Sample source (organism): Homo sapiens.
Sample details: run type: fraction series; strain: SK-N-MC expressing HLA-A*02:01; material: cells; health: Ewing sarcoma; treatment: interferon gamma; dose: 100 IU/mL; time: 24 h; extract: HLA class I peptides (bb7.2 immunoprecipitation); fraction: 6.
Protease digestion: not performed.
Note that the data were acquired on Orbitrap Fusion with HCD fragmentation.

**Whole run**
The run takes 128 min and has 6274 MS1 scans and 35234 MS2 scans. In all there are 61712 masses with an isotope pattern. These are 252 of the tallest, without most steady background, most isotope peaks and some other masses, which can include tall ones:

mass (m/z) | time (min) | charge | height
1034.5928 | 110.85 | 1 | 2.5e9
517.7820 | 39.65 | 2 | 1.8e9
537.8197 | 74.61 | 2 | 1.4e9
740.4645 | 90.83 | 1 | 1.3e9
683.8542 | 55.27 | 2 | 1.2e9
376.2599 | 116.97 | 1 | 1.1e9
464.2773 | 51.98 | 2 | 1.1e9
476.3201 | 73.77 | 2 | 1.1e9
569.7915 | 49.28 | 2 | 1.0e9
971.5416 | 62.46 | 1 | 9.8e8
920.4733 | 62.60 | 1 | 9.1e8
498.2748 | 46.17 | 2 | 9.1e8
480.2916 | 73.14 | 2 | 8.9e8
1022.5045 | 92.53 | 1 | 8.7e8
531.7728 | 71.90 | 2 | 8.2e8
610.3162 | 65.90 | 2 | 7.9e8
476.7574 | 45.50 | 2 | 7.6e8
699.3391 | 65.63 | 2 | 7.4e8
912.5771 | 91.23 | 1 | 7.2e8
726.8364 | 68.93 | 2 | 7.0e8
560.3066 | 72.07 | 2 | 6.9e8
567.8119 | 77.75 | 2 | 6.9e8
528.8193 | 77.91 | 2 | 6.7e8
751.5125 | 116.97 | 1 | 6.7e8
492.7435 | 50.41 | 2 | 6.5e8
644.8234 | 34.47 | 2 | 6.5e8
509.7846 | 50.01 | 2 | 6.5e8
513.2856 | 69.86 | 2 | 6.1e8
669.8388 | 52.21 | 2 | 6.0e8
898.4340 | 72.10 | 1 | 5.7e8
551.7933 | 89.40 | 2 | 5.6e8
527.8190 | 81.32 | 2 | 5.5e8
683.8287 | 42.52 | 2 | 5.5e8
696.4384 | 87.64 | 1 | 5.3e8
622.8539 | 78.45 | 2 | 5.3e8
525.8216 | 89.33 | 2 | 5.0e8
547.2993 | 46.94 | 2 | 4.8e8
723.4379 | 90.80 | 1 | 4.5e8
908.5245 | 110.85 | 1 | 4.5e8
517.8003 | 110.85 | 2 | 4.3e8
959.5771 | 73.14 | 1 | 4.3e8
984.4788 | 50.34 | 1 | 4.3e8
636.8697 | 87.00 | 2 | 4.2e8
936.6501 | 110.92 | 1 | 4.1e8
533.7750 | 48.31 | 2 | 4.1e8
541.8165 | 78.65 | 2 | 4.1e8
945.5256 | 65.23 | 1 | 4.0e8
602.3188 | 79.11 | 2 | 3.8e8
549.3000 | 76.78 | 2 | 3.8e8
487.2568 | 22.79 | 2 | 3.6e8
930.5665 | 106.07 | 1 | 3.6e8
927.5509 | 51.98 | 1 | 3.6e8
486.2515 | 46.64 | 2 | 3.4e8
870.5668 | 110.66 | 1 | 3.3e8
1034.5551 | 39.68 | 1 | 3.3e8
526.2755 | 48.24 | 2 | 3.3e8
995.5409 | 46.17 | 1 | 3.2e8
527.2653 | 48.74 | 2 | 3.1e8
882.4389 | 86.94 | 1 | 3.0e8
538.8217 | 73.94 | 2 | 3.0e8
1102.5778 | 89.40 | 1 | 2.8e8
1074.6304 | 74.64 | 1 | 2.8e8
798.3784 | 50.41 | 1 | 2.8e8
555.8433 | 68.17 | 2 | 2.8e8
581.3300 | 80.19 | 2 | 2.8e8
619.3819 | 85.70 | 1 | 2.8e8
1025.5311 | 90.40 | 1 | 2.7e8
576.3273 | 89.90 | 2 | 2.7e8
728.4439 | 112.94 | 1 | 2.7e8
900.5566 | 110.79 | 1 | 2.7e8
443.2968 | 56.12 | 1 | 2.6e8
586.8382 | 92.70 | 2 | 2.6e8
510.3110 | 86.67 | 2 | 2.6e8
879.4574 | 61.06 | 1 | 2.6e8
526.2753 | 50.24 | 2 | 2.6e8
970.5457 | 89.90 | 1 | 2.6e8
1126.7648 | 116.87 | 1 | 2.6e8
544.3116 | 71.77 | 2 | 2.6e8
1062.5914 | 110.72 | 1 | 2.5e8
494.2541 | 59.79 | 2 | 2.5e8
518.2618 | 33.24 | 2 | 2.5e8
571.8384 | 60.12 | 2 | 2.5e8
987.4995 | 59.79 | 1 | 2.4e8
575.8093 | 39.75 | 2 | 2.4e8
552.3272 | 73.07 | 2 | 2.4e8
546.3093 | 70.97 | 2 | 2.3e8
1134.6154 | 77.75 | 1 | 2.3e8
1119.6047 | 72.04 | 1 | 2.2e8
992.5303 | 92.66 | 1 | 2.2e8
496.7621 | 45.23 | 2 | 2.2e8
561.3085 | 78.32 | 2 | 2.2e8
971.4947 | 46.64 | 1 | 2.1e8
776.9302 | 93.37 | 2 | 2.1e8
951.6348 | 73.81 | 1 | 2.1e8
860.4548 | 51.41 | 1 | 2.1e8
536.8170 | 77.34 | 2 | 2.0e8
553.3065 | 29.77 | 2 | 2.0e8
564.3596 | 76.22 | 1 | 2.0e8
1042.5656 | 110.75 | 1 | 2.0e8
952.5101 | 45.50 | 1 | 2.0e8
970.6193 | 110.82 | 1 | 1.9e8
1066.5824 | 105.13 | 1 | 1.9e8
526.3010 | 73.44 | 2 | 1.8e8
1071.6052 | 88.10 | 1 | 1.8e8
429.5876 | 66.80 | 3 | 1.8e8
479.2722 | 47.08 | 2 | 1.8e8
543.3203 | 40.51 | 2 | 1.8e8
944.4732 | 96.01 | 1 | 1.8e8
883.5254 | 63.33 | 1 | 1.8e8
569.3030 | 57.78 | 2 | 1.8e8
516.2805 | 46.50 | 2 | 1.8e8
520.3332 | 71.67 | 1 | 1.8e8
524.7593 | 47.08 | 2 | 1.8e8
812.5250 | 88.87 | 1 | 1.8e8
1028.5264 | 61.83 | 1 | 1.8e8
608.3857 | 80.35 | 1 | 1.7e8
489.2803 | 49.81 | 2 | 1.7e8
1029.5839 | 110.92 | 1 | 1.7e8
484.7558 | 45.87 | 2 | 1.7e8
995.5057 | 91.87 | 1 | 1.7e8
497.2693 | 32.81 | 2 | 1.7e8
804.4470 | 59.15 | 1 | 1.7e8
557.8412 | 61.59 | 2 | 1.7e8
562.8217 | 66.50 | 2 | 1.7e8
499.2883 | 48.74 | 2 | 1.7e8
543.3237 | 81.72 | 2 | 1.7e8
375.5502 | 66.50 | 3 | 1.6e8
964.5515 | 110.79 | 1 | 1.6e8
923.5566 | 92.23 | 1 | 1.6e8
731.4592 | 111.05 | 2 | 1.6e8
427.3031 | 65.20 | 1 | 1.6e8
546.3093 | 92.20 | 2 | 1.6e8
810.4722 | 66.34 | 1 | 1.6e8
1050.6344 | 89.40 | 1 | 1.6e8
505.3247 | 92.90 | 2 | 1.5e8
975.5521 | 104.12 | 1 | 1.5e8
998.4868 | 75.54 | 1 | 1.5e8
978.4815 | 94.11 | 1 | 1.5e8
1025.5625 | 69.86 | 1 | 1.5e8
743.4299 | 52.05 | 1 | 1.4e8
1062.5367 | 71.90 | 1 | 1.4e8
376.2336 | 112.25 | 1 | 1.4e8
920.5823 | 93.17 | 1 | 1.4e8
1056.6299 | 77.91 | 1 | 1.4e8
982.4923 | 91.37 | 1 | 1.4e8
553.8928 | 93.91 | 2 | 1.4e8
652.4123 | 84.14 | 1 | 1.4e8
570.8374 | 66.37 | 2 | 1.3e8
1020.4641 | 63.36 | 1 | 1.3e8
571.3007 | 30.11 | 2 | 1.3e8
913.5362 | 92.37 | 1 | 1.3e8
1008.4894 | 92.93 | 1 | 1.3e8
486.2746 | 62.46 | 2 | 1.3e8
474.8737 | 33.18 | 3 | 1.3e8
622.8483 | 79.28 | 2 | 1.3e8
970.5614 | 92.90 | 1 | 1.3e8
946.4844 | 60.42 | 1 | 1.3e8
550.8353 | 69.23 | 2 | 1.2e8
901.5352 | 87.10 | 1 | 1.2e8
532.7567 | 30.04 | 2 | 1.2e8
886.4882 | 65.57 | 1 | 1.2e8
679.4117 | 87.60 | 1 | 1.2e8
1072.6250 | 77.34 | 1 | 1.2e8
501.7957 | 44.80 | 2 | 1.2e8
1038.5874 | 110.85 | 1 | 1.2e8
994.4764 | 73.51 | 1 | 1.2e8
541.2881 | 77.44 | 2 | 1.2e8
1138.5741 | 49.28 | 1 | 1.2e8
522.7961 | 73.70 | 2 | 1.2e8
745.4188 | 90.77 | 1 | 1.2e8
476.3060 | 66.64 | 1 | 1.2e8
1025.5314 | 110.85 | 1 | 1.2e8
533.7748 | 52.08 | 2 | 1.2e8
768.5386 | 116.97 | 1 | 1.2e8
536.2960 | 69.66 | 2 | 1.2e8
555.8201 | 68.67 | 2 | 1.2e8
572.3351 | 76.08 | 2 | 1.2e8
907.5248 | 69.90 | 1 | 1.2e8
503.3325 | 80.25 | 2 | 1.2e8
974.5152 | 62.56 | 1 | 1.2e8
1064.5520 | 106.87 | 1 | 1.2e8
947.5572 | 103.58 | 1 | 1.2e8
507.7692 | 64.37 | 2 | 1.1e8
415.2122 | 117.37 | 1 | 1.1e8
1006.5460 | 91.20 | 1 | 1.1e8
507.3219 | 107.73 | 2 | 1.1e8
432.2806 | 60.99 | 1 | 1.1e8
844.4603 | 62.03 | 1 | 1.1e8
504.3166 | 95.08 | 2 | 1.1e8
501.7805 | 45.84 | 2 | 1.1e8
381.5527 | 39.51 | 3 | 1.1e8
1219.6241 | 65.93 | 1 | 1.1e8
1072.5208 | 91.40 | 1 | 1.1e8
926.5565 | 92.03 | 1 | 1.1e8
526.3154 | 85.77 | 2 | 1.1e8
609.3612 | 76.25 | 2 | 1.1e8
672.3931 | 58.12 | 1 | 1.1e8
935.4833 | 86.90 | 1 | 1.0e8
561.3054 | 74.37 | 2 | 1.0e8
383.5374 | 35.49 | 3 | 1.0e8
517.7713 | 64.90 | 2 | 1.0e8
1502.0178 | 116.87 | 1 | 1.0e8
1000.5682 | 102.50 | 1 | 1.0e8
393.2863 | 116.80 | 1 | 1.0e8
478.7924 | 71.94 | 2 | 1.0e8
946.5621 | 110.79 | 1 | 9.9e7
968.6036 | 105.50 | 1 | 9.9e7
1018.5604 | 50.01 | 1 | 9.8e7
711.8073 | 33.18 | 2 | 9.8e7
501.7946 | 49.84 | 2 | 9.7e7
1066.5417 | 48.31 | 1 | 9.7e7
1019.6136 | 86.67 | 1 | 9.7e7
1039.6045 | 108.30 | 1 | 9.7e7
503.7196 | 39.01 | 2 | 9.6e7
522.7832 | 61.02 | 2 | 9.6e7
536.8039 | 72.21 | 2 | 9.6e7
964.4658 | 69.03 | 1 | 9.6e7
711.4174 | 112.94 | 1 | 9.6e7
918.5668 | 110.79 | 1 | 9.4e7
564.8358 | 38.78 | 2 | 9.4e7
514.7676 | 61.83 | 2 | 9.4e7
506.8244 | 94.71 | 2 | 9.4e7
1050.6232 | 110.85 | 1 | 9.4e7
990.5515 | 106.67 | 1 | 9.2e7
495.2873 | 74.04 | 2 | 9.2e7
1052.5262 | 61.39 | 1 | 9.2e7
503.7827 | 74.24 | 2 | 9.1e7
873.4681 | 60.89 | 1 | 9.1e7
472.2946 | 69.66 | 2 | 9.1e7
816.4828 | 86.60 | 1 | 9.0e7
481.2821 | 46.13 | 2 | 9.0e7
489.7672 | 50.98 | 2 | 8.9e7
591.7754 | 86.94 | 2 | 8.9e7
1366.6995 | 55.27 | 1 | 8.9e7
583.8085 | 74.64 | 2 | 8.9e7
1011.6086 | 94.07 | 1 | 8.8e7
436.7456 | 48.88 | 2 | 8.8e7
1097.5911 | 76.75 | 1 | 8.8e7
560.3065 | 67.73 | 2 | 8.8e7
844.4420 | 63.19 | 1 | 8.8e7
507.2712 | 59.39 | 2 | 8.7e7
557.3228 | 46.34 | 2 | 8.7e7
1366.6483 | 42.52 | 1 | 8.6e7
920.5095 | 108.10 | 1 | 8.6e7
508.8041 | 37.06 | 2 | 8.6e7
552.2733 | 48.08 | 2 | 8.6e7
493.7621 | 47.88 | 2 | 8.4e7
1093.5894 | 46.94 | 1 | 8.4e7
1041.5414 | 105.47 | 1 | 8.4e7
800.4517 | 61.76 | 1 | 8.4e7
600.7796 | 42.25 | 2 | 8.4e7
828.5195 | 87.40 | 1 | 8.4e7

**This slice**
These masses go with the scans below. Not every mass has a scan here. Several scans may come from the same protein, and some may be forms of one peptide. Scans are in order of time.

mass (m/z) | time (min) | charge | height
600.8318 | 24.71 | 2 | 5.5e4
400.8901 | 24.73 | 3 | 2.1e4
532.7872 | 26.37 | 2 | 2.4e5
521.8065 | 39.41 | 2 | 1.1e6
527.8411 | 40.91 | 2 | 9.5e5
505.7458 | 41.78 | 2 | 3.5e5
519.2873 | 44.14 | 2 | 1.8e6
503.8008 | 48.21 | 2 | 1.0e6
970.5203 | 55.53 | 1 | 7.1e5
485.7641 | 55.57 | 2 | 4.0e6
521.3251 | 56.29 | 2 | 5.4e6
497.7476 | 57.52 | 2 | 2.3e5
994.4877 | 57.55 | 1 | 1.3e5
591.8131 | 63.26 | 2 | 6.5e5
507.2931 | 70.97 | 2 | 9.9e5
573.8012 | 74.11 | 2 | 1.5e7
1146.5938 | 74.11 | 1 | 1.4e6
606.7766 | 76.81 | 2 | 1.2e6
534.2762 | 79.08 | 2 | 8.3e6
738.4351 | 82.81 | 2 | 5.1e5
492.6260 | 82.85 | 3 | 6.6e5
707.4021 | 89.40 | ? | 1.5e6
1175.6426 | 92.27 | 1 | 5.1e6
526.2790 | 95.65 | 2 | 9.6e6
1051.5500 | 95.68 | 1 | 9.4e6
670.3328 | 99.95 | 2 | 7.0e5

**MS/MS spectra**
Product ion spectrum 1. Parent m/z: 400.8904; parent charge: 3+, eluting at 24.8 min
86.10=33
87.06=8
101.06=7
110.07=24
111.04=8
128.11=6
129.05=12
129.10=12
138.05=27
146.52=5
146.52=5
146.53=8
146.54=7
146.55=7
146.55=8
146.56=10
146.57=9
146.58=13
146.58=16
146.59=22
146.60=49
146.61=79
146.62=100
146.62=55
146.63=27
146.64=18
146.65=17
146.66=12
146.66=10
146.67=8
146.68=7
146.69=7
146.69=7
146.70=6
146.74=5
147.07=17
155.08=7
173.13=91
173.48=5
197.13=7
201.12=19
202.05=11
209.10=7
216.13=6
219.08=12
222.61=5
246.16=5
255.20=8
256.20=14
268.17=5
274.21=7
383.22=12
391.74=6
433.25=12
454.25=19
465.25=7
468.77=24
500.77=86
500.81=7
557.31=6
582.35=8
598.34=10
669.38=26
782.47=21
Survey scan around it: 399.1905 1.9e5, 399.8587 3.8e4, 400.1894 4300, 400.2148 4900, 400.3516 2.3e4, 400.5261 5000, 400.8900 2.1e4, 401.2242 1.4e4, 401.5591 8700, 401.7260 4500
Peak assignments: 246.16 (y2), 383.22 (y3), 454.25 (y4), 582.35 (y5), 669.38 (y6), 782.47 (y7), 391.74 (y7++), 465.25 (y8++), 500.77 (y9++), 557.31 (y10++), 201.12 (b2), 433.25 (y8-CH4SO++), 468.77 (y9-CH4SO++), 173.13 (a2), 86.10 (L/I immonium), 110.07 (H immonium)
Peptide call: SLAM(+15.99)LSKAHRA, probability 0.99

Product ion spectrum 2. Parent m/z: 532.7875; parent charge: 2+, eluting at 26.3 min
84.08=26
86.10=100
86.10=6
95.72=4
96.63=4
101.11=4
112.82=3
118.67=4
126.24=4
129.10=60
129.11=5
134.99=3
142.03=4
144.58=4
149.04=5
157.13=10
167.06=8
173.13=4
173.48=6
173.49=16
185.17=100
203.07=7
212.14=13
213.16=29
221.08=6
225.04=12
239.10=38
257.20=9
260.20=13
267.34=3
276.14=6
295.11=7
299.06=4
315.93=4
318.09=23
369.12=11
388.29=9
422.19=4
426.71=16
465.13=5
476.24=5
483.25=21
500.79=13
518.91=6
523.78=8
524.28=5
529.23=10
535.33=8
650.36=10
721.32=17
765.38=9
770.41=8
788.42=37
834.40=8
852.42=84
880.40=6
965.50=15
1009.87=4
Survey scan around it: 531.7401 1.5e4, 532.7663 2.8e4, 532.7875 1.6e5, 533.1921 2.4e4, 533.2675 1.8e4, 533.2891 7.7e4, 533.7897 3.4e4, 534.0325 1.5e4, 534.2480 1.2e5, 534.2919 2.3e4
Peak assignments: 260.20 (y2), 388.29 (y3), 535.33 (y4), 650.36 (y5), 765.38 (y6), 852.42 (y7), 426.71 (y7++), 965.50 (y8), 483.25 (y8++), 213.16 (b2), 788.42 (y7-CH4SO), 834.40 (y7-H2O), 185.17 (a2), 500.79 (parent-CH4SO++), 523.78 (parent-H2O++), 524.28 (parent-NH3++), 203.07 (internal SD), 257.20 (internal KK), 276.14 (internal M(+15.99)K), 318.09 (internal SDD), 465.13 (internal SDDM(+15.99)), 84.08 (K-NH3 immonium), 86.10 (L/I immonium), 101.11 (K immonium)
Peptide call: VLSDDM(+15.99)KKL, probability 0.99

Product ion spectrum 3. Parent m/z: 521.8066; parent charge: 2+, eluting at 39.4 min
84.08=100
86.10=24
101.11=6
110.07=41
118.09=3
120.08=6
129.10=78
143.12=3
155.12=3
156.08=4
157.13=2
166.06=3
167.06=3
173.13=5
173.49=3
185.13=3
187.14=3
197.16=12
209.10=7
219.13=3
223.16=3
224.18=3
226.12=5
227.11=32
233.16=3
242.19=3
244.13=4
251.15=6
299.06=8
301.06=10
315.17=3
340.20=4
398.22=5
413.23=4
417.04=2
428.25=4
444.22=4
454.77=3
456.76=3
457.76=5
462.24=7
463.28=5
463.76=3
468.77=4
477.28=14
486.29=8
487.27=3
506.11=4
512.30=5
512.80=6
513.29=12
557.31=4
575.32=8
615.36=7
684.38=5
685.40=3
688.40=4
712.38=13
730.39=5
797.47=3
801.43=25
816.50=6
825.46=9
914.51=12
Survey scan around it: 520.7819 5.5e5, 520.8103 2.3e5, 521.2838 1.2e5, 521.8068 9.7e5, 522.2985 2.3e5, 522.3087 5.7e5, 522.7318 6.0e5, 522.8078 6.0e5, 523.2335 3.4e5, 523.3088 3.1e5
Peak assignments: 227.11 (y2), 340.20 (y3), 487.27 (y4), 615.36 (y5), 730.39 (y6), 801.43 (y7), 914.51 (y8), 457.76 (y8++), 242.19 (b2), 428.25 (b4), 816.50 (b7), 477.28 (b8++), 209.10 (y2-H2O), 712.38 (y6-H2O), 224.18 (b2-H2O), 685.40 (b6-H2O), 468.77 (b8-NH3++), 101.11 (a1), 512.80 (parent-H2O++), 513.29 (parent-NH3++), 157.13 (internal LA-CO), 185.13 (internal LA), 223.16 (internal IH-CO), 244.13 (internal DK), 251.15 (internal IH), 315.17 (internal ADK), 398.22 (internal FIH), 462.24 (internal ADKF), 84.08 (K-NH3 immonium), 86.10 (L/I immonium), 110.07 (H immonium), 120.08 (F immonium)
Peptide call: KLADKFIHA, probability 0.99

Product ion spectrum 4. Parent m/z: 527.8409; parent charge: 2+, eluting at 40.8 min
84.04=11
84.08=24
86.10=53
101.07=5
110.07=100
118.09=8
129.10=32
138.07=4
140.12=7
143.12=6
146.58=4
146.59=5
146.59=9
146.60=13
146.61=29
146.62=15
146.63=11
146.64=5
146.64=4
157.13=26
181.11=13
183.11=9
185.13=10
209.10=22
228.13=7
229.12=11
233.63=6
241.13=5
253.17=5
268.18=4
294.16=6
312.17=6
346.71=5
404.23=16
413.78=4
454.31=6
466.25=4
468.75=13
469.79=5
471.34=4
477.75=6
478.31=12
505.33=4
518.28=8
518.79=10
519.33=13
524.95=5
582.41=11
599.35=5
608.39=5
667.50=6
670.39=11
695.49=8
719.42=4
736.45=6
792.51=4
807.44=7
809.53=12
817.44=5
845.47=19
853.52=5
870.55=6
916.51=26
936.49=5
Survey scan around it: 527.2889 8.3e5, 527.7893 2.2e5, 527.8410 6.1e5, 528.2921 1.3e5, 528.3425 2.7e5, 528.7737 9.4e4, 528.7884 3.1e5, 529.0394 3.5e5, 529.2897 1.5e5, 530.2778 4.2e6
Peak assignments: 118.09 (y1), 870.55 (y7), 185.13 (b2), 454.31 (b4), 582.41 (b5), 695.49 (b6), 809.53 (b7), 228.13 (y2-H2O), 229.12 (y2-NH3), 853.52 (y7-NH3), 792.51 (b7-NH3), 157.13 (a2), 667.50 (a6), 519.33 (parent-NH3++), 84.04 (Q-NH3 immonium), 84.08 (K-NH3 immonium), 86.10 (L/I immonium), 101.07 (Q immonium)
Peptide call: ALLRKINQV, probability 0.99
Likely also present: HATRIIDEV, 2+, precursor 527.29. Ions: 209.10 (b2), 466.25 (b4), 807.44 (b7), 845.47 (y7), 916.51 (y8), 936.49 (b8)

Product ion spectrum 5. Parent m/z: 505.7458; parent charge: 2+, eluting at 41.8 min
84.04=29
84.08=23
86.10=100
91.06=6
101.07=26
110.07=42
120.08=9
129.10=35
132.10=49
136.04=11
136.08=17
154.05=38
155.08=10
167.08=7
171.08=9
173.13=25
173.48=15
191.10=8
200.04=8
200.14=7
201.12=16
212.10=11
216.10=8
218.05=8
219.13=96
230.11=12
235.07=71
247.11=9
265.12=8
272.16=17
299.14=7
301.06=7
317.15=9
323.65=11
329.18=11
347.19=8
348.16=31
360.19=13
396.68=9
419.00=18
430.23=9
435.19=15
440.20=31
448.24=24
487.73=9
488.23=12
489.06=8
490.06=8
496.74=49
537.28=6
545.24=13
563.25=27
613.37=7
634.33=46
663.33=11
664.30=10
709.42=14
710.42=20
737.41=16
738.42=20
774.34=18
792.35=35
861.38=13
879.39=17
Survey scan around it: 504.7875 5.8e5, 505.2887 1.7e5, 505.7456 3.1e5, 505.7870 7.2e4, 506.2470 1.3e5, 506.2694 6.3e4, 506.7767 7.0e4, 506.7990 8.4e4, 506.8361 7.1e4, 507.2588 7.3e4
Peak assignments: 132.10 (y1), 219.13 (y2), 347.19 (y3), 448.24 (y4), 663.33 (y6), 235.07 (b2), 348.16 (b3), 435.19 (b4), 563.25 (b5), 664.30 (b6), 792.35 (b7), 879.39 (b8), 201.12 (y2-H2O), 329.18 (y3-H2O), 430.23 (y4-H2O), 171.08 (b2-CH4SO), 545.24 (b5-H2O), 774.34 (b7-H2O), 861.38 (b8-H2O), 496.74 (parent-H2O++), 212.10 (internal QT-H2O), 216.10 (internal SQ), 230.11 (internal QT), 299.14 (internal SQT-H2O), 317.15 (internal SQT), 84.04 (Q-NH3 immonium), 86.10 (L/I immonium), 101.07 (Q immonium)
Peptide call: SM(+15.99)ISQTQSL, probability 0.99

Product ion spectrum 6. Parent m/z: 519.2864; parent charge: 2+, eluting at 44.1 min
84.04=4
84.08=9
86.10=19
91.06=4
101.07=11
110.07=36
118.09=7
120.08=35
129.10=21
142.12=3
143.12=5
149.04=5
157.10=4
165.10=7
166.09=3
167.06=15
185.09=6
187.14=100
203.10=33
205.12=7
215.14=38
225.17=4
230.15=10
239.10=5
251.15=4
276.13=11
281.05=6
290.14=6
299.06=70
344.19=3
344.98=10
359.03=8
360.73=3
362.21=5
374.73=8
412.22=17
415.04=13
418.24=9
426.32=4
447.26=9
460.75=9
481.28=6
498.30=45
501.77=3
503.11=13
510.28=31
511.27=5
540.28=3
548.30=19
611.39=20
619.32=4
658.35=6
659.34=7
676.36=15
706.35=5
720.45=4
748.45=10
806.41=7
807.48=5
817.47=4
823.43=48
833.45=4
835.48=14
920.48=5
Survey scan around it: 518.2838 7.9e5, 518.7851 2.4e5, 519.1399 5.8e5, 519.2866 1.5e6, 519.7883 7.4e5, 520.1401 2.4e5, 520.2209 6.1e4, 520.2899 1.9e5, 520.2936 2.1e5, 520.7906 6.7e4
Peak assignments: 118.09 (y1), 205.12 (y2), 447.26 (y4), 548.30 (y5), 676.36 (y6), 823.43 (y7), 412.22 (y7++), 215.14 (b2), 362.21 (b3), 833.45 (b7), 920.48 (b8), 460.75 (b8++), 658.35 (y6-H2O), 659.34 (y6-NH3), 806.41 (y7-NH3), 344.19 (b3-H2O), 187.14 (a2), 510.28 (parent-H2O++), 230.15 (internal TK), 276.13 (internal FQ), 84.04 (Q-NH3 immonium), 84.08 (K-NH3 immonium), 86.10 (L/I immonium), 101.07 (Q immonium), 120.08 (F immonium)
Peptide call: TLFQTKNSV, probability 0.99

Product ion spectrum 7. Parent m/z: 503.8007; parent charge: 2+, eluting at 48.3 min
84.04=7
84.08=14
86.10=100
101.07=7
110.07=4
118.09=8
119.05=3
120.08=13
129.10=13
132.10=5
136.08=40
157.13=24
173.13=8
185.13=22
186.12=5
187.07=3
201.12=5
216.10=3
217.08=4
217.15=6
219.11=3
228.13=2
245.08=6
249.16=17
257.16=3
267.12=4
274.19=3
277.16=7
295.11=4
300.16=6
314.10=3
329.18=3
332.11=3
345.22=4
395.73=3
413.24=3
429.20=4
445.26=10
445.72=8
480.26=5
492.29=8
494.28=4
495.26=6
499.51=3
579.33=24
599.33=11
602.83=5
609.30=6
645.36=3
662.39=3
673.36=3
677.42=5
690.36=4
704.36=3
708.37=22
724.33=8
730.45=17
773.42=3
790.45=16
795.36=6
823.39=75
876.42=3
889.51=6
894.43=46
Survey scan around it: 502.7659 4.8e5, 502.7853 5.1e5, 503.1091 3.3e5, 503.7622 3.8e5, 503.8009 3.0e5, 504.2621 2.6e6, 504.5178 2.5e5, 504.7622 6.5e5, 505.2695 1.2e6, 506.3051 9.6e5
Peak assignments: 118.09 (y1), 217.15 (y2), 730.45 (y7), 277.16 (b2), 662.39 (b6), 790.45 (b7), 395.73 (b7++), 889.51 (b8), 445.26 (b8++), 645.36 (b6-NH3), 773.42 (b7-NH3), 249.16 (a2), 329.18 (internal TVQ), 84.04 (Q-NH3 immonium), 84.08 (K-NH3 immonium), 86.10 (L/I immonium), 101.07 (Q immonium), 136.08 (Y immonium)
Peptide call: YLGKTVQVV, probability 0.95
Likely also present: IADESFARV, 2+, precursor 504.26. Ions: 185.13 (b2), 274.19 (y2), 300.16 (b3), 345.22 (y3), 429.20 (b4), 492.29 (y4), 579.33 (y5), 708.37 (y6), 823.39 (y7), 894.43 (y8)

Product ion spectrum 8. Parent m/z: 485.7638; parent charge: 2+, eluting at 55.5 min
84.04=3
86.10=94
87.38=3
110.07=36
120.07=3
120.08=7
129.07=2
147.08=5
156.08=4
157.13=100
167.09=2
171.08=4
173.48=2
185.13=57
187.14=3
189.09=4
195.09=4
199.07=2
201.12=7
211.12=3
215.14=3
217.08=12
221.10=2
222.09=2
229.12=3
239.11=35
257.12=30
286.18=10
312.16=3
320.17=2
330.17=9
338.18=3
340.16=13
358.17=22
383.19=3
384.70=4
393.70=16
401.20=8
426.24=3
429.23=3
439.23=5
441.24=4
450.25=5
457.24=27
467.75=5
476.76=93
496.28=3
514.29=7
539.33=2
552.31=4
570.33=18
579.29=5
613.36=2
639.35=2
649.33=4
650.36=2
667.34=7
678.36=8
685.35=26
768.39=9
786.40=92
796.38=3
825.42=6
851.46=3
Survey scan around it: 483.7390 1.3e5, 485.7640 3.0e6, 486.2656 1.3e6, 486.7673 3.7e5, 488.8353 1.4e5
Peak assignments: 120.07 (y1), 257.12 (y2), 358.17 (y3), 457.24 (y4), 570.33 (y5), 685.35 (y6), 786.40 (y7), 393.70 (y7++), 450.25 (y8++), 185.13 (b2), 286.18 (b3), 401.20 (b4), 514.29 (b5), 613.36 (b6), 851.46 (b8), 426.24 (b8++), 239.11 (y2-H2O), 340.16 (y3-H2O), 439.23 (y4-H2O), 552.31 (y5-H2O), 667.34 (y6-H2O), 768.39 (y7-H2O), 384.70 (y7-H2O++), 441.24 (y8-H2O++), 383.19 (b4-H2O), 496.28 (b5-H2O), 157.13 (a2), 476.76 (parent-H2O++), 187.14 (internal LT-CO), 189.09 (internal TD-CO), 199.07 (internal TD-H2O), 201.12 (internal VT), 215.14 (internal LT), 217.08 (internal TD), 229.12 (internal DI), 312.16 (internal LTD-H2O), 320.17 (internal VTH-H2O), 330.17 (internal LTD), 338.18 (internal VTH), 429.23 (internal TDIV), 86.10 (L/I immonium), 110.07 (H immonium)
Peptide call: ALTDIVTHT, probability 0.99

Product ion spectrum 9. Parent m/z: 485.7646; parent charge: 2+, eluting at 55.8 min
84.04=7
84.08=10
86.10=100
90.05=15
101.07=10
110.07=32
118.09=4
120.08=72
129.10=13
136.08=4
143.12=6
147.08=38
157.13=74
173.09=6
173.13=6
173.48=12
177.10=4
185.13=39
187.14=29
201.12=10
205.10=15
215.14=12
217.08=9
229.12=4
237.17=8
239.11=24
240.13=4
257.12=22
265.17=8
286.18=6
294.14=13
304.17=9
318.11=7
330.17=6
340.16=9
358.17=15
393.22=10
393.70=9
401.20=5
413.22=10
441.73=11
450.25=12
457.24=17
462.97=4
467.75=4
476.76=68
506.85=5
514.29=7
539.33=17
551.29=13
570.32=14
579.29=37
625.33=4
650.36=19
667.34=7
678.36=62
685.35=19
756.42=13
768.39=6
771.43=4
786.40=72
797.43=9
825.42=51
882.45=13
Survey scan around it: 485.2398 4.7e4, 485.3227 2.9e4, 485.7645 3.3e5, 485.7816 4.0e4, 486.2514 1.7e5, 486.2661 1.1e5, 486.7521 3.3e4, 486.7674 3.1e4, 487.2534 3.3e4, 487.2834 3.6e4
The same precursor as scan 8 and at about the same time. Shared peaks include that scan's y2, y3, y4, y5, y6, y7, y7++ and y8++.
Peak assignments: 257.12 (y2), 358.17 (y3), 457.24 (y4), 570.32 (y5), 685.35 (y6), 786.40 (y7), 393.70 (y7++), 450.25 (y8++), 185.13 (b2), 286.18 (b3), 401.20 (b4), 514.29 (b5), 239.11 (y2-H2O), 340.16 (y3-H2O), 667.34 (y6-H2O), 768.39 (y7-H2O), 157.13 (a2), 476.76 (parent-H2O++), 173.13 (internal VT-CO), 187.14 (internal LT-CO), 201.12 (internal VT), 215.14 (internal LT), 217.08 (internal TD), 229.12 (internal DI), 330.17 (internal LTD), 86.10 (L/I immonium), 110.07 (H immonium)
Peptide call: ALTDIVTHT, probability 0.99

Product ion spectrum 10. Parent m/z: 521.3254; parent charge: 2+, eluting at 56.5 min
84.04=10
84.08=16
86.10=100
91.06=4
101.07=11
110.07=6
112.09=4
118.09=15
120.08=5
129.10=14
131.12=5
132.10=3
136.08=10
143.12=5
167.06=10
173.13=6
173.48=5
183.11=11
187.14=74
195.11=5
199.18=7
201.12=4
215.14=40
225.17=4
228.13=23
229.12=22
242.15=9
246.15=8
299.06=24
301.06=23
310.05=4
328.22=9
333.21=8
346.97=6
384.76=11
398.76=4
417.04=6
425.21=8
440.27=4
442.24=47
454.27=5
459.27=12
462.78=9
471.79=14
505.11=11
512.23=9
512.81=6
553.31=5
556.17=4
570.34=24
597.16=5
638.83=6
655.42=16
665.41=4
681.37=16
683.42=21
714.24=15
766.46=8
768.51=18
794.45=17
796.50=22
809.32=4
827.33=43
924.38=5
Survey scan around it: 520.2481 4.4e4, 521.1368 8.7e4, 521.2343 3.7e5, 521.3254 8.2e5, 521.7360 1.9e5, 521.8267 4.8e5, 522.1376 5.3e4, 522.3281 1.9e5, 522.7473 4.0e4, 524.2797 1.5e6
Peak assignments: 118.09 (y1), 246.15 (y2), 442.24 (b4), 570.34 (b5), 683.42 (b6), 796.50 (b7), 398.76 (b7++), 462.78 (b8++), 228.13 (y2-H2O), 229.12 (y2-NH3), 425.21 (b4-NH3), 553.31 (b5-NH3), 665.41 (b6-H2O), 333.21 (b6-H2O++), 454.27 (b8-NH3++), 655.42 (a6), 768.51 (a7), 512.81 (parent-NH3++), 84.04 (Q-NH3 immonium), 84.08 (K-NH3 immonium), 86.10 (L/I immonium), 101.07 (Q immonium), 112.09 (R-NH3 immonium)
Peptide call: RLGDKILQV, probability 0.99

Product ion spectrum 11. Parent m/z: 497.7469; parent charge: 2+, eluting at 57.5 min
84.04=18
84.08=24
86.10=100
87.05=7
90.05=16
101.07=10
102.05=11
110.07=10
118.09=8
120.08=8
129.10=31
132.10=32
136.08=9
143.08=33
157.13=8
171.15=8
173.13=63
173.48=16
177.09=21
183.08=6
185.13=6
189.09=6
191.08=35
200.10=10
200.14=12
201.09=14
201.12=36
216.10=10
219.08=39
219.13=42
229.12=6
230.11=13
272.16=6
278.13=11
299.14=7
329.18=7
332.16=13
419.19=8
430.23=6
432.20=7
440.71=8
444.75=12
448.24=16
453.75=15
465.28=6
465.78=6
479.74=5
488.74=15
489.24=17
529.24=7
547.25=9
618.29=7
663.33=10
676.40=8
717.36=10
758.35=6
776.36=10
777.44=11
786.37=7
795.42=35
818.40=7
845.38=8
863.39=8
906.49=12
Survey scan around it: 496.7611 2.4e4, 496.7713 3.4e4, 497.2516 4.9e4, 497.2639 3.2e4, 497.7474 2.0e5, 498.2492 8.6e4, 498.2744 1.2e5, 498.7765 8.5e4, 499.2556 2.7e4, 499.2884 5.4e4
Relative to scan 5, this peptide measures about 16.00 Da lighter. Recurring here: scan 5's y1, y2, y4 and y6. Shifted by that mass: that scan's b2 to 219.08, b3 to 332.16, b4 to 419.19, b5 to 547.25, b7 to 776.36.
Peak assignments: 132.10 (y1), 219.13 (y2), 448.24 (y4), 663.33 (y6), 219.08 (b2), 332.16 (b3), 419.19 (b4), 547.25 (b5), 776.36 (b7), 863.39 (b8), 201.12 (y2-H2O), 329.18 (y3-H2O), 430.23 (y4-H2O), 529.24 (b5-H2O), 758.35 (b7-H2O), 845.38 (b8-H2O), 191.08 (a2), 488.74 (parent-H2O++), 216.10 (internal SQ), 230.11 (internal QT), 84.04 (Q-NH3 immonium), 86.10 (L/I immonium), 101.07 (Q immonium), 489.24 (parent-H2O++ iso1)
Peptide call: SMISQTQSL, probability 0.99
Likely also present: SLAKIYTEA, 2+, precursor 498.27. Ions: 90.05 (y1), 272.16 (b3), 676.40 (b6), 777.44 (b7), 795.42 (y7), 906.49 (b8)

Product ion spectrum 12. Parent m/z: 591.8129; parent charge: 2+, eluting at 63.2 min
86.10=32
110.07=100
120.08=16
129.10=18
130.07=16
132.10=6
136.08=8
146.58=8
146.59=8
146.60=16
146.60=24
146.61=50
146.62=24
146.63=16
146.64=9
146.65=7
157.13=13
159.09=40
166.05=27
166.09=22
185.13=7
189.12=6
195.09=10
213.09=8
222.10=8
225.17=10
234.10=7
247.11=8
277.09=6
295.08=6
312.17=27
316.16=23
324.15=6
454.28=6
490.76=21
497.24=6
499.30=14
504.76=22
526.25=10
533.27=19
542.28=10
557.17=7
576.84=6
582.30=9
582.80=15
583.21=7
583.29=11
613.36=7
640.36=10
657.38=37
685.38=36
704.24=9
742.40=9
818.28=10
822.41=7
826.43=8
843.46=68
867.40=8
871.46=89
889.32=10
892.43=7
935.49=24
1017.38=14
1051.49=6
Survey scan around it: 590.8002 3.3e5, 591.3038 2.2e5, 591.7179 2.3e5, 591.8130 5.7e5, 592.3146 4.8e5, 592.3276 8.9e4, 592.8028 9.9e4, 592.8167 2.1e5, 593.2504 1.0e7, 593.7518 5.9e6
Peak assignments: 312.17 (y3), 499.30 (b4), 685.38 (b5), 871.46 (b6), 504.76 (b7++), 533.27 (b8++), 657.38 (a5), 843.46 (a6), 86.10 (L/I immonium), 110.07 (H immonium), 159.09 (W immonium)
Peptide call: RLQTWWHGV, probability 0.98

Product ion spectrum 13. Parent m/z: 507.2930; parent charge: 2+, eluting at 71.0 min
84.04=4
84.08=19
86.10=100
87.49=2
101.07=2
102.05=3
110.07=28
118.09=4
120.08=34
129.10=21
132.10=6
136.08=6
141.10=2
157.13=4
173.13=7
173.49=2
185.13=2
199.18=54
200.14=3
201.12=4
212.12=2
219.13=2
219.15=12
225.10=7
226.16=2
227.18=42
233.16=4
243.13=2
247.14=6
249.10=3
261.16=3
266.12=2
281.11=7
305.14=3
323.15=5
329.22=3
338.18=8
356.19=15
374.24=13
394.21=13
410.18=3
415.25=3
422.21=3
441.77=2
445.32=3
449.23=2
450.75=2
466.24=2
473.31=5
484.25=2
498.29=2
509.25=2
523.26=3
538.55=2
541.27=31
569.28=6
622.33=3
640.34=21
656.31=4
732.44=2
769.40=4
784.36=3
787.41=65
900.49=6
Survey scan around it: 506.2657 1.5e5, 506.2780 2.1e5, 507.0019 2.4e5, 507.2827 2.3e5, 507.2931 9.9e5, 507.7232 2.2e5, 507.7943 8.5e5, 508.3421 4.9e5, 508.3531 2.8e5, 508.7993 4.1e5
Peak assignments: 132.10 (y1), 219.13 (y2), 356.19 (y3), 484.25 (y4), 541.27 (y5), 640.34 (y6), 787.41 (y7), 394.21 (y7++), 900.49 (y8), 450.75 (y8++), 227.18 (b2), 374.24 (b3), 473.31 (b4), 201.12 (y2-H2O), 338.18 (y3-H2O), 466.24 (y4-H2O), 523.26 (y5-H2O), 622.33 (y6-H2O), 769.40 (y7-H2O), 199.18 (a2), 445.32 (a4), 498.29 (parent-H2O++), 219.15 (internal FV-CO), 225.10 (internal HS), 233.16 (internal LF-CO), 247.14 (internal FV), 261.16 (internal LF), 266.12 (internal QH), 323.15 (internal GQH), 410.18 (internal GQHS), 422.21 (internal VGQH), 84.04 (Q-NH3 immonium), 86.10 (L/I immonium), 101.07 (Q immonium), 110.07 (H immonium), 120.08 (F immonium)
Peptide call: LLFVGQHSL, probability 0.99

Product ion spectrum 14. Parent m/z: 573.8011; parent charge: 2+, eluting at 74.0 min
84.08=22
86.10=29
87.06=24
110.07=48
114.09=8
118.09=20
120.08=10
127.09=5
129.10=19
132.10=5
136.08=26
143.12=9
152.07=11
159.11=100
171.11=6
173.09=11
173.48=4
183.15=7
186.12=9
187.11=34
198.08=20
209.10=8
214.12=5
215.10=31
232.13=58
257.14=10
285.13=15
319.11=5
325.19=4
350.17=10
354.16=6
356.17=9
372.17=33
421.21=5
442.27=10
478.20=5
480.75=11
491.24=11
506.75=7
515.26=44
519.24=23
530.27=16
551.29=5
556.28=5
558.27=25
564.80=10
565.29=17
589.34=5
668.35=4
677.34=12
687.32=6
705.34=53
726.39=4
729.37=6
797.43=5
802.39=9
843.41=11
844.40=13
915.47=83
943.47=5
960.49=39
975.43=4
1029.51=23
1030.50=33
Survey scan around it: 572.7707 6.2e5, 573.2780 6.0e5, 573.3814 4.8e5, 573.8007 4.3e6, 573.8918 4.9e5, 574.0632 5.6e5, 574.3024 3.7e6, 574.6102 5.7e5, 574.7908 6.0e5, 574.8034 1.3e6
Peak assignments: 118.09 (y1), 232.13 (y2), 442.27 (y4), 589.34 (y5), 726.39 (y6), 797.43 (y7), 960.49 (y8), 480.75 (y8++), 187.11 (b2), 350.17 (b3), 421.21 (b4), 558.27 (b5), 705.34 (b6), 802.39 (b7), 915.47 (b8), 1029.51 (b9), 515.26 (b9++), 214.12 (y2-H2O), 215.10 (y2-NH3), 943.47 (y8-NH3), 687.32 (b6-H2O), 506.75 (b9-NH3++), 159.11 (a2), 530.27 (a5), 677.34 (a6), 564.80 (parent-H2O++), 565.29 (parent-NH3++), 209.10 (internal AH), 257.14 (internal HF-CO), 285.13 (internal HF), 325.19 (internal PIN), 356.17 (internal AHF), 372.17 (internal YAH), 519.24 (internal YAHF), 86.10 (L/I immonium), 87.06 (N immonium), 110.07 (H immonium), 120.08 (F immonium), 136.08 (Y immonium)
Peptide call: SVYAHFPINV, probability 0.99

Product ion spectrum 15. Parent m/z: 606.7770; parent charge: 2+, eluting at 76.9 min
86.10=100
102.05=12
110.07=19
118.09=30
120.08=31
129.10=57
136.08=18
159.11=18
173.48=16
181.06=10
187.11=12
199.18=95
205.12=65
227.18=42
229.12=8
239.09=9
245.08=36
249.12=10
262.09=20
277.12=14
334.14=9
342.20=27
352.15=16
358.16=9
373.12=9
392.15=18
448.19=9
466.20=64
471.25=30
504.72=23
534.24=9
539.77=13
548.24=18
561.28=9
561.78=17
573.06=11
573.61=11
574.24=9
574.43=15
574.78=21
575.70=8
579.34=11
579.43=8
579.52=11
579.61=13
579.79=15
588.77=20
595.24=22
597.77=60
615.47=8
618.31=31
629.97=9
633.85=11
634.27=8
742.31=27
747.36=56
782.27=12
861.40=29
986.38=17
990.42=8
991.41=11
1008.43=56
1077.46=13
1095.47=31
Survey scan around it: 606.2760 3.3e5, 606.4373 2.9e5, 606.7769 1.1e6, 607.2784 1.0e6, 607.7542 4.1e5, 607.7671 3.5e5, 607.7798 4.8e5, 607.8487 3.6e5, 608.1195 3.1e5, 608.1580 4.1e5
Peak assignments: 118.09 (y1), 205.12 (y2), 352.15 (y3), 466.20 (y4), 595.24 (y5), 742.31 (y6), 986.38 (y8), 227.18 (b2), 342.20 (b3), 471.25 (b4), 618.31 (b5), 747.36 (b6), 861.40 (b7), 1008.43 (b8), 1095.47 (b9), 187.11 (y2-H2O), 334.14 (y3-H2O), 448.19 (y4-H2O), 990.42 (b8-H2O), 991.41 (b8-NH3), 1077.46 (b9-H2O), 199.18 (a2), 574.78 (parent-CH4SO++), 597.77 (parent-H2O++), 229.12 (internal LD), 245.08 (internal DE), 249.12 (internal EF-CO), 262.09 (internal NM(+15.99)), 277.12 (internal EF), 358.16 (internal LDE), 392.15 (internal DEF), 86.10 (L/I immonium), 102.05 (E immonium), 120.08 (F immonium)
Peptide call: LLDEFENM(+15.99)SV, probability 0.99

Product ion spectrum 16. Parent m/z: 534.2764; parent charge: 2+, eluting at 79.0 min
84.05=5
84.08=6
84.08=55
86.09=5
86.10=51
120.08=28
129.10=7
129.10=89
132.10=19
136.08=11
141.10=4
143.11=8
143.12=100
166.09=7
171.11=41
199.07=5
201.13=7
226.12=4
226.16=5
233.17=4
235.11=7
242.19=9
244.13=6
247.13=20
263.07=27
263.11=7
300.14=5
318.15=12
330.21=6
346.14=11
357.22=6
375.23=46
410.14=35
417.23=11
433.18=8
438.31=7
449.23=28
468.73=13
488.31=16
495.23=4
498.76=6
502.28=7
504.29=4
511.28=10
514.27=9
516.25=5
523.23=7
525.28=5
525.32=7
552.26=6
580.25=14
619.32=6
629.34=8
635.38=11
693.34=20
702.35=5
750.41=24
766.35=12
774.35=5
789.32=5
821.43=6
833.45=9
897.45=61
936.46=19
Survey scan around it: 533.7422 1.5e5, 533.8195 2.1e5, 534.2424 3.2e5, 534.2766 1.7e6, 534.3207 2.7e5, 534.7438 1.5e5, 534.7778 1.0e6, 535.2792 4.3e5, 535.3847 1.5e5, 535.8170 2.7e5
Peak assignments: 132.10 (y1), 247.13 (y2), 375.23 (y3), 488.31 (y4), 635.38 (y5), 750.41 (y6), 897.45 (y7), 449.23 (y7++), 498.76 (y8++), 171.11 (b2), 318.15 (b3), 433.18 (b4), 580.25 (b5), 693.34 (b6), 821.43 (b7), 936.46 (b8), 468.73 (b8++), 357.22 (y3-H2O), 833.45 (y7-CH4SO), 417.23 (y7-CH4SO++), 300.14 (b3-H2O), 516.25 (b5-CH4SO), 629.34 (b6-CH4SO), 143.12 (a2), 552.26 (a5), 502.28 (parent-CH4SO++), 525.28 (parent-H2O++), 235.11 (internal DF-CO), 242.19 (internal IK), 244.13 (internal KD), 263.07 (internal M(+15.99)D), 263.11 (internal DF), 410.14 (internal M(+15.99)DF), 504.29 (internal DFIK), 523.23 (internal M(+15.99)DFI), 84.08 (K-NH3 immonium), 86.10 (L/I immonium), 120.08 (F immonium)
Peptide call: AVM(+15.99)DFIKDL, probability 0.99

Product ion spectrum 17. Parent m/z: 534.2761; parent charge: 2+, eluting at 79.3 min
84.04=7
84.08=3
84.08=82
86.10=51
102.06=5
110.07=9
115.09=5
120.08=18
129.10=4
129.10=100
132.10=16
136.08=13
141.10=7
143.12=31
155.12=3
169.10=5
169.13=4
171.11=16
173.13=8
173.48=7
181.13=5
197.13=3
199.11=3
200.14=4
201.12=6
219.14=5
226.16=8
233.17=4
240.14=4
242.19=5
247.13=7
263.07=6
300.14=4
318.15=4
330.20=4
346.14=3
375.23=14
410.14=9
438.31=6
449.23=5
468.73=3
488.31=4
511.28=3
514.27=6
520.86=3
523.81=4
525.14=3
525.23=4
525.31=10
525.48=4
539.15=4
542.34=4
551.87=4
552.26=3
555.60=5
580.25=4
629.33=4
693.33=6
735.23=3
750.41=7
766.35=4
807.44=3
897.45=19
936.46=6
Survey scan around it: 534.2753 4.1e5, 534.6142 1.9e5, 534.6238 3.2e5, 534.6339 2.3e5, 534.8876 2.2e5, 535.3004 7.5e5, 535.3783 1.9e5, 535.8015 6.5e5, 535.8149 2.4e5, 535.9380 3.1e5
The same precursor as scan 16 and at about the same time. Recurring here: that scan's b8++, y1, y2, y3, y4, y6, y7 and y7++.
Peak assignments: 132.10 (y1), 247.13 (y2), 375.23 (y3), 488.31 (y4), 750.41 (y6), 897.45 (y7), 449.23 (y7++), 171.11 (b2), 318.15 (b3), 580.25 (b5), 693.33 (b6), 936.46 (b8), 468.73 (b8++), 300.14 (b3-H2O), 629.33 (b6-CH4SO), 143.12 (a2), 410.14 (internal M(+15.99)DF), 84.08 (K-NH3 immonium), 86.10 (L/I immonium), 120.08 (F immonium)
Peptide call: AVM(+15.99)DFIKDL, probability 0.99

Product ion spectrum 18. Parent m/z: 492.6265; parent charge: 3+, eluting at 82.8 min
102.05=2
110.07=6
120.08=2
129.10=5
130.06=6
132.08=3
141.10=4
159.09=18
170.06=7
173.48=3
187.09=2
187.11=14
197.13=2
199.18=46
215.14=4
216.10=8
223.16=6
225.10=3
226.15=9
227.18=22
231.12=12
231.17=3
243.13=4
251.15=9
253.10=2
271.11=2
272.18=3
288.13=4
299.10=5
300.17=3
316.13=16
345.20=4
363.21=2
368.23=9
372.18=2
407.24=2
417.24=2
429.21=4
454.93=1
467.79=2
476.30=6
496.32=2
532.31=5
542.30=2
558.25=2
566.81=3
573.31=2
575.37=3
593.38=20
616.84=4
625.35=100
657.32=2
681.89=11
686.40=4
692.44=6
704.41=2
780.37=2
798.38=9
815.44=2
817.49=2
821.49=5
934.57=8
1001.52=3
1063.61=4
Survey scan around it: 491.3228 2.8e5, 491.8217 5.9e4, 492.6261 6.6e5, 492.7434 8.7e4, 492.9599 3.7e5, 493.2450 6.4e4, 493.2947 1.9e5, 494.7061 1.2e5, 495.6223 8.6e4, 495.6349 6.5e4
Peak assignments: 231.17 (y2), 368.23 (y3), 496.32 (y4), 593.38 (y5), 692.44 (y6), 821.49 (y7), 934.57 (y8), 467.79 (y8++), 1063.61 (y9), 532.31 (y9++), 625.35 (y10++), 417.24 (y10+++), 681.89 (y11++), 454.93 (y11+++), 227.18 (b2), 542.30 (b4), 616.84 (y10-NH3++), 199.18 (a2), 197.13 (internal VP), 215.14 (internal EI-CO), 223.16 (internal HL-CO), 226.15 (internal PK), 243.13 (internal EI), 251.15 (internal HL), 272.18 (internal IW-CO), 288.13 (internal WE-CO), 300.17 (internal IW), 316.13 (internal WE), 363.21 (internal PKH), 372.18 (internal EIE), 429.21 (internal IWE), 476.30 (internal PKHL), 558.25 (internal WEIE), 102.05 (E immonium), 110.07 (H immonium), 159.09 (W immonium)
Peptide call: IIWEIEVPKHLV, probability 0.99

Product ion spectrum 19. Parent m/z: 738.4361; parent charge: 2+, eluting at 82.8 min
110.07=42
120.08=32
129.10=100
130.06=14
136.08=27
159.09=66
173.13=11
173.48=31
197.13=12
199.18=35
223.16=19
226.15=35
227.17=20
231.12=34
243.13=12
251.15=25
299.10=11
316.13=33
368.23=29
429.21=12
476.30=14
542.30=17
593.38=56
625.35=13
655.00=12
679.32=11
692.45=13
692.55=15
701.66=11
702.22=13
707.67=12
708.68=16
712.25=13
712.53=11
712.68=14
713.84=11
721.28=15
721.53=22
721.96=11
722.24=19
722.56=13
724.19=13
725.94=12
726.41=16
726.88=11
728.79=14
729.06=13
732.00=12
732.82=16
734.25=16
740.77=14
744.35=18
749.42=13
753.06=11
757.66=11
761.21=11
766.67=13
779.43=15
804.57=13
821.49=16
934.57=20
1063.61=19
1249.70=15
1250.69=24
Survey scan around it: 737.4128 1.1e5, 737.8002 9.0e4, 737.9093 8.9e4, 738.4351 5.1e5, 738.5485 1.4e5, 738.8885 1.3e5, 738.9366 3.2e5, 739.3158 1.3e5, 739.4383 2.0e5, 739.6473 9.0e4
Same neutral mass as scan 18, at another charge and at about the same time. Shared peaks include scan 18's b4, y3, y5, y6, y7, y8, y9 and y10++.
Peak assignments: 368.23 (y3), 593.38 (y5), 692.45 (y6), 821.49 (y7), 934.57 (y8), 1063.61 (y9), 1249.70 (y10), 625.35 (y10++), 227.17 (b2), 542.30 (b4), 199.18 (a2), 429.21 (internal IWE), 476.30 (internal PKHL), 110.07 (H immonium), 159.09 (W immonium)
Peptide call: IIWEIEVPKHLV, probability 0.99

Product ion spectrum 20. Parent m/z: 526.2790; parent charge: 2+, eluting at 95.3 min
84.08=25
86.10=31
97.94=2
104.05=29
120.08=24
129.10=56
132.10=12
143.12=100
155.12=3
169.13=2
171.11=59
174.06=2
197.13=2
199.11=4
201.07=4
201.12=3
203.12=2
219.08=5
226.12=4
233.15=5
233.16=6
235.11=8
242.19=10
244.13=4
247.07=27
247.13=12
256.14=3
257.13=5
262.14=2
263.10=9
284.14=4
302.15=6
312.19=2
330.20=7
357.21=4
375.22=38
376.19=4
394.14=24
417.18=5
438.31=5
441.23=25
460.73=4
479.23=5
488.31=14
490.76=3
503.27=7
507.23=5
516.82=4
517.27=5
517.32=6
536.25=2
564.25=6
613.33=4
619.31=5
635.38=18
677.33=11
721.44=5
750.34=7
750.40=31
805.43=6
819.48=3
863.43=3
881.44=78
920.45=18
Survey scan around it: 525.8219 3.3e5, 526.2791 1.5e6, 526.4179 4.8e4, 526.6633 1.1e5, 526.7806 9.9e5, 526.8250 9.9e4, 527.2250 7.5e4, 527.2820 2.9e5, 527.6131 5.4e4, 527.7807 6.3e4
Relative to scan 17, this peptide measures about 15.99 Da lighter. Shared peaks include that scan's b2, y1, y2, y3, y4 and y6. Shifted by that mass, divided by the ion's charge: scan 17's b3 to 302.15, b5 to 564.25, b6 to 677.33, b8 to 920.45, b8++ to 460.73.
Peak assignments: 132.10 (y1), 247.13 (y2), 375.22 (y3), 488.31 (y4), 635.38 (y5), 750.40 (y6), 881.44 (y7), 441.23 (y7++), 490.76 (y8++), 171.11 (b2), 302.15 (b3), 417.18 (b4), 564.25 (b5), 677.33 (b6), 805.43 (b7), 920.45 (b8), 460.73 (b8++), 357.21 (y3-H2O), 863.43 (y7-H2O), 284.14 (b3-H2O), 143.12 (a2), 536.25 (a5), 517.27 (parent-H2O++), 219.08 (internal MD-CO), 235.11 (internal DF-CO), 244.13 (internal KD), 247.07 (internal MD), 263.10 (internal DF), 376.19 (internal DFI), 394.14 (internal MDF), 507.23 (internal MDFI), 84.08 (K-NH3 immonium), 86.10 (L/I immonium), 104.05 (M immonium), 120.08 (F immonium)
Peptide call: AVMDFIKDL, probability 0.99
Likely also present: KLPVPWPTL, 2+, precursor 525.82. Ions: 233.15 (y2), 242.19 (b2), 330.20 (y3), 438.31 (b4), 613.33 (y5), 721.44 (b6)

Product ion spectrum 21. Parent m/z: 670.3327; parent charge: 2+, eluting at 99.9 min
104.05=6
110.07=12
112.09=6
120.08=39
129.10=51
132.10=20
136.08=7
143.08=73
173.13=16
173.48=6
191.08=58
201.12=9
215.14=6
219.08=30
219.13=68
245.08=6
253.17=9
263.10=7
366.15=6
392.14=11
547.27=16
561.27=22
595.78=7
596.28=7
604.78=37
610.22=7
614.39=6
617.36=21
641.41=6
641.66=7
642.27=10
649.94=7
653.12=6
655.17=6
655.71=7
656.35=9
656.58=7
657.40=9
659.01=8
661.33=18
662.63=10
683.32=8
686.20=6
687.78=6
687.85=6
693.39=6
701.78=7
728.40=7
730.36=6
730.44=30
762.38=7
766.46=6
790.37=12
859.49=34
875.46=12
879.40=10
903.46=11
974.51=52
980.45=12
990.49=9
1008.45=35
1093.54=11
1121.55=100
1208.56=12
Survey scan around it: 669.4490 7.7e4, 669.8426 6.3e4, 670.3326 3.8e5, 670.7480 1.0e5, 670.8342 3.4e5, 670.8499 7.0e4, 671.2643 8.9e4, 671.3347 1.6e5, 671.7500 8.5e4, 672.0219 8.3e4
Peak assignments: 132.10 (y1), 219.13 (y2), 617.36 (y5), 730.44 (y6), 859.49 (y7), 974.51 (y8), 219.08 (b2), 366.15 (b3), 610.22 (b5), 879.40 (b7), 1008.45 (b8), 561.27 (b9++), 1208.56 (b10), 604.78 (b10++), 201.12 (y2-H2O), 595.78 (b10-H2O++), 191.08 (a2), 980.45 (a8), 661.33 (parent-H2O++), 245.08 (internal DE), 263.10 (internal FD), 392.14 (internal FDE), 104.05 (M immonium), 112.09 (R-NH3 immonium), 120.08 (F immonium), 596.28 (b10-H2O++ iso1)
Peptide call: SMFDEIREISL, probability 0.99

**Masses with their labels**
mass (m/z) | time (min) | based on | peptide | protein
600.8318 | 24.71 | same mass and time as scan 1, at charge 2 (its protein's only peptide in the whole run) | SLAM(+15.99)LSKAHRA | FAM222B (rests on one peptide)
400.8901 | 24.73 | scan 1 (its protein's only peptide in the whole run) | SLAM(+15.99)LSKAHRA | FAM222B (rests on one peptide)
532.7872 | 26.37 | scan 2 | VLSDDM(+15.99)KKL | IL32
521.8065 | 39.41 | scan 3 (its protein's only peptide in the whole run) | KLADKFIHA | CPPED1 (rests on one peptide)
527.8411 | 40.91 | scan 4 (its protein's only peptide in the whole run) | ALLRKINQV | GLT8D2 (rests on one peptide)
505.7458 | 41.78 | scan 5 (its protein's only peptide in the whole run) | SM(+15.99)ISQTQSL | BCL9L (rests on one peptide)
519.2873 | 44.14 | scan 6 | TLFQTKNSV | CTPS1
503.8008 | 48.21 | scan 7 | YLGKTVQVV | CTPS1 (or a close relative)
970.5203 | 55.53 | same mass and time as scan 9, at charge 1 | ALTDIVTHT | PAK4 (or a close relative)
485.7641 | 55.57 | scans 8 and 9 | ALTDIVTHT | PAK4 (or a close relative)
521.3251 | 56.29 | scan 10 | RLGDKILQV | ELAVL1
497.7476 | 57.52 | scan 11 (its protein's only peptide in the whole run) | SMISQTQSL | BCL9L (rests on one peptide)
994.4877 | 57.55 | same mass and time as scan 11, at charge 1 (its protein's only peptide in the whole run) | SMISQTQSL | BCL9L (rests on one peptide)
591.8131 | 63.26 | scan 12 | RLQTWWHGV | IL32
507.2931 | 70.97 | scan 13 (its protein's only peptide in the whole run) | LLFVGQHSL | NRM (rests on one peptide)
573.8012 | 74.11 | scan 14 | SVYAHFPINV | RPL9
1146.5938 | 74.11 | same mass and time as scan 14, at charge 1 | SVYAHFPINV | RPL9
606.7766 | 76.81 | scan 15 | LLDEFENM(+15.99)SV | PAK4
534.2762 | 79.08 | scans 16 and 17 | AVM(+15.99)DFIKDL | POLK
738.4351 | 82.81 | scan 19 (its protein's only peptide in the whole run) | IIWEIEVPKHLV | AKAP1 (rests on one peptide)
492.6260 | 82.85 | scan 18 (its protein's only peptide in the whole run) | IIWEIEVPKHLV | AKAP1 (rests on one peptide)
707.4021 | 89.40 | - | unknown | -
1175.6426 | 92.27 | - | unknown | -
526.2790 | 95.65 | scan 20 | AVMDFIKDL | POLK
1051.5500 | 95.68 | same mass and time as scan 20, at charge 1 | AVMDFIKDL | POLK
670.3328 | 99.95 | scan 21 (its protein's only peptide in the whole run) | SMFDEIREISL | HTR3B (rests on one peptide)

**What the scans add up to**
- Scans 2 and 12: 2 peptides of Interleukin-32 (IL32, P24001). These scans cover residues 6-14 and 164-172 of its 234 residues.
- Scans 6 and 7: 2 peptides of CTP synthase 1 (CTPS1, P17812). These scans cover residues 106-114 and 455-463 of its 591 residues. 1 of the peptides could also come from a close relative.
- Scans 8, 9 and 15: 2 peptides of Serine/threonine-protein kinase PAK 4 (PAK4, O96013). These scans cover residues 85-94 and 402-410 of its 591 residues. 1 of the peptides could also come from a close relative.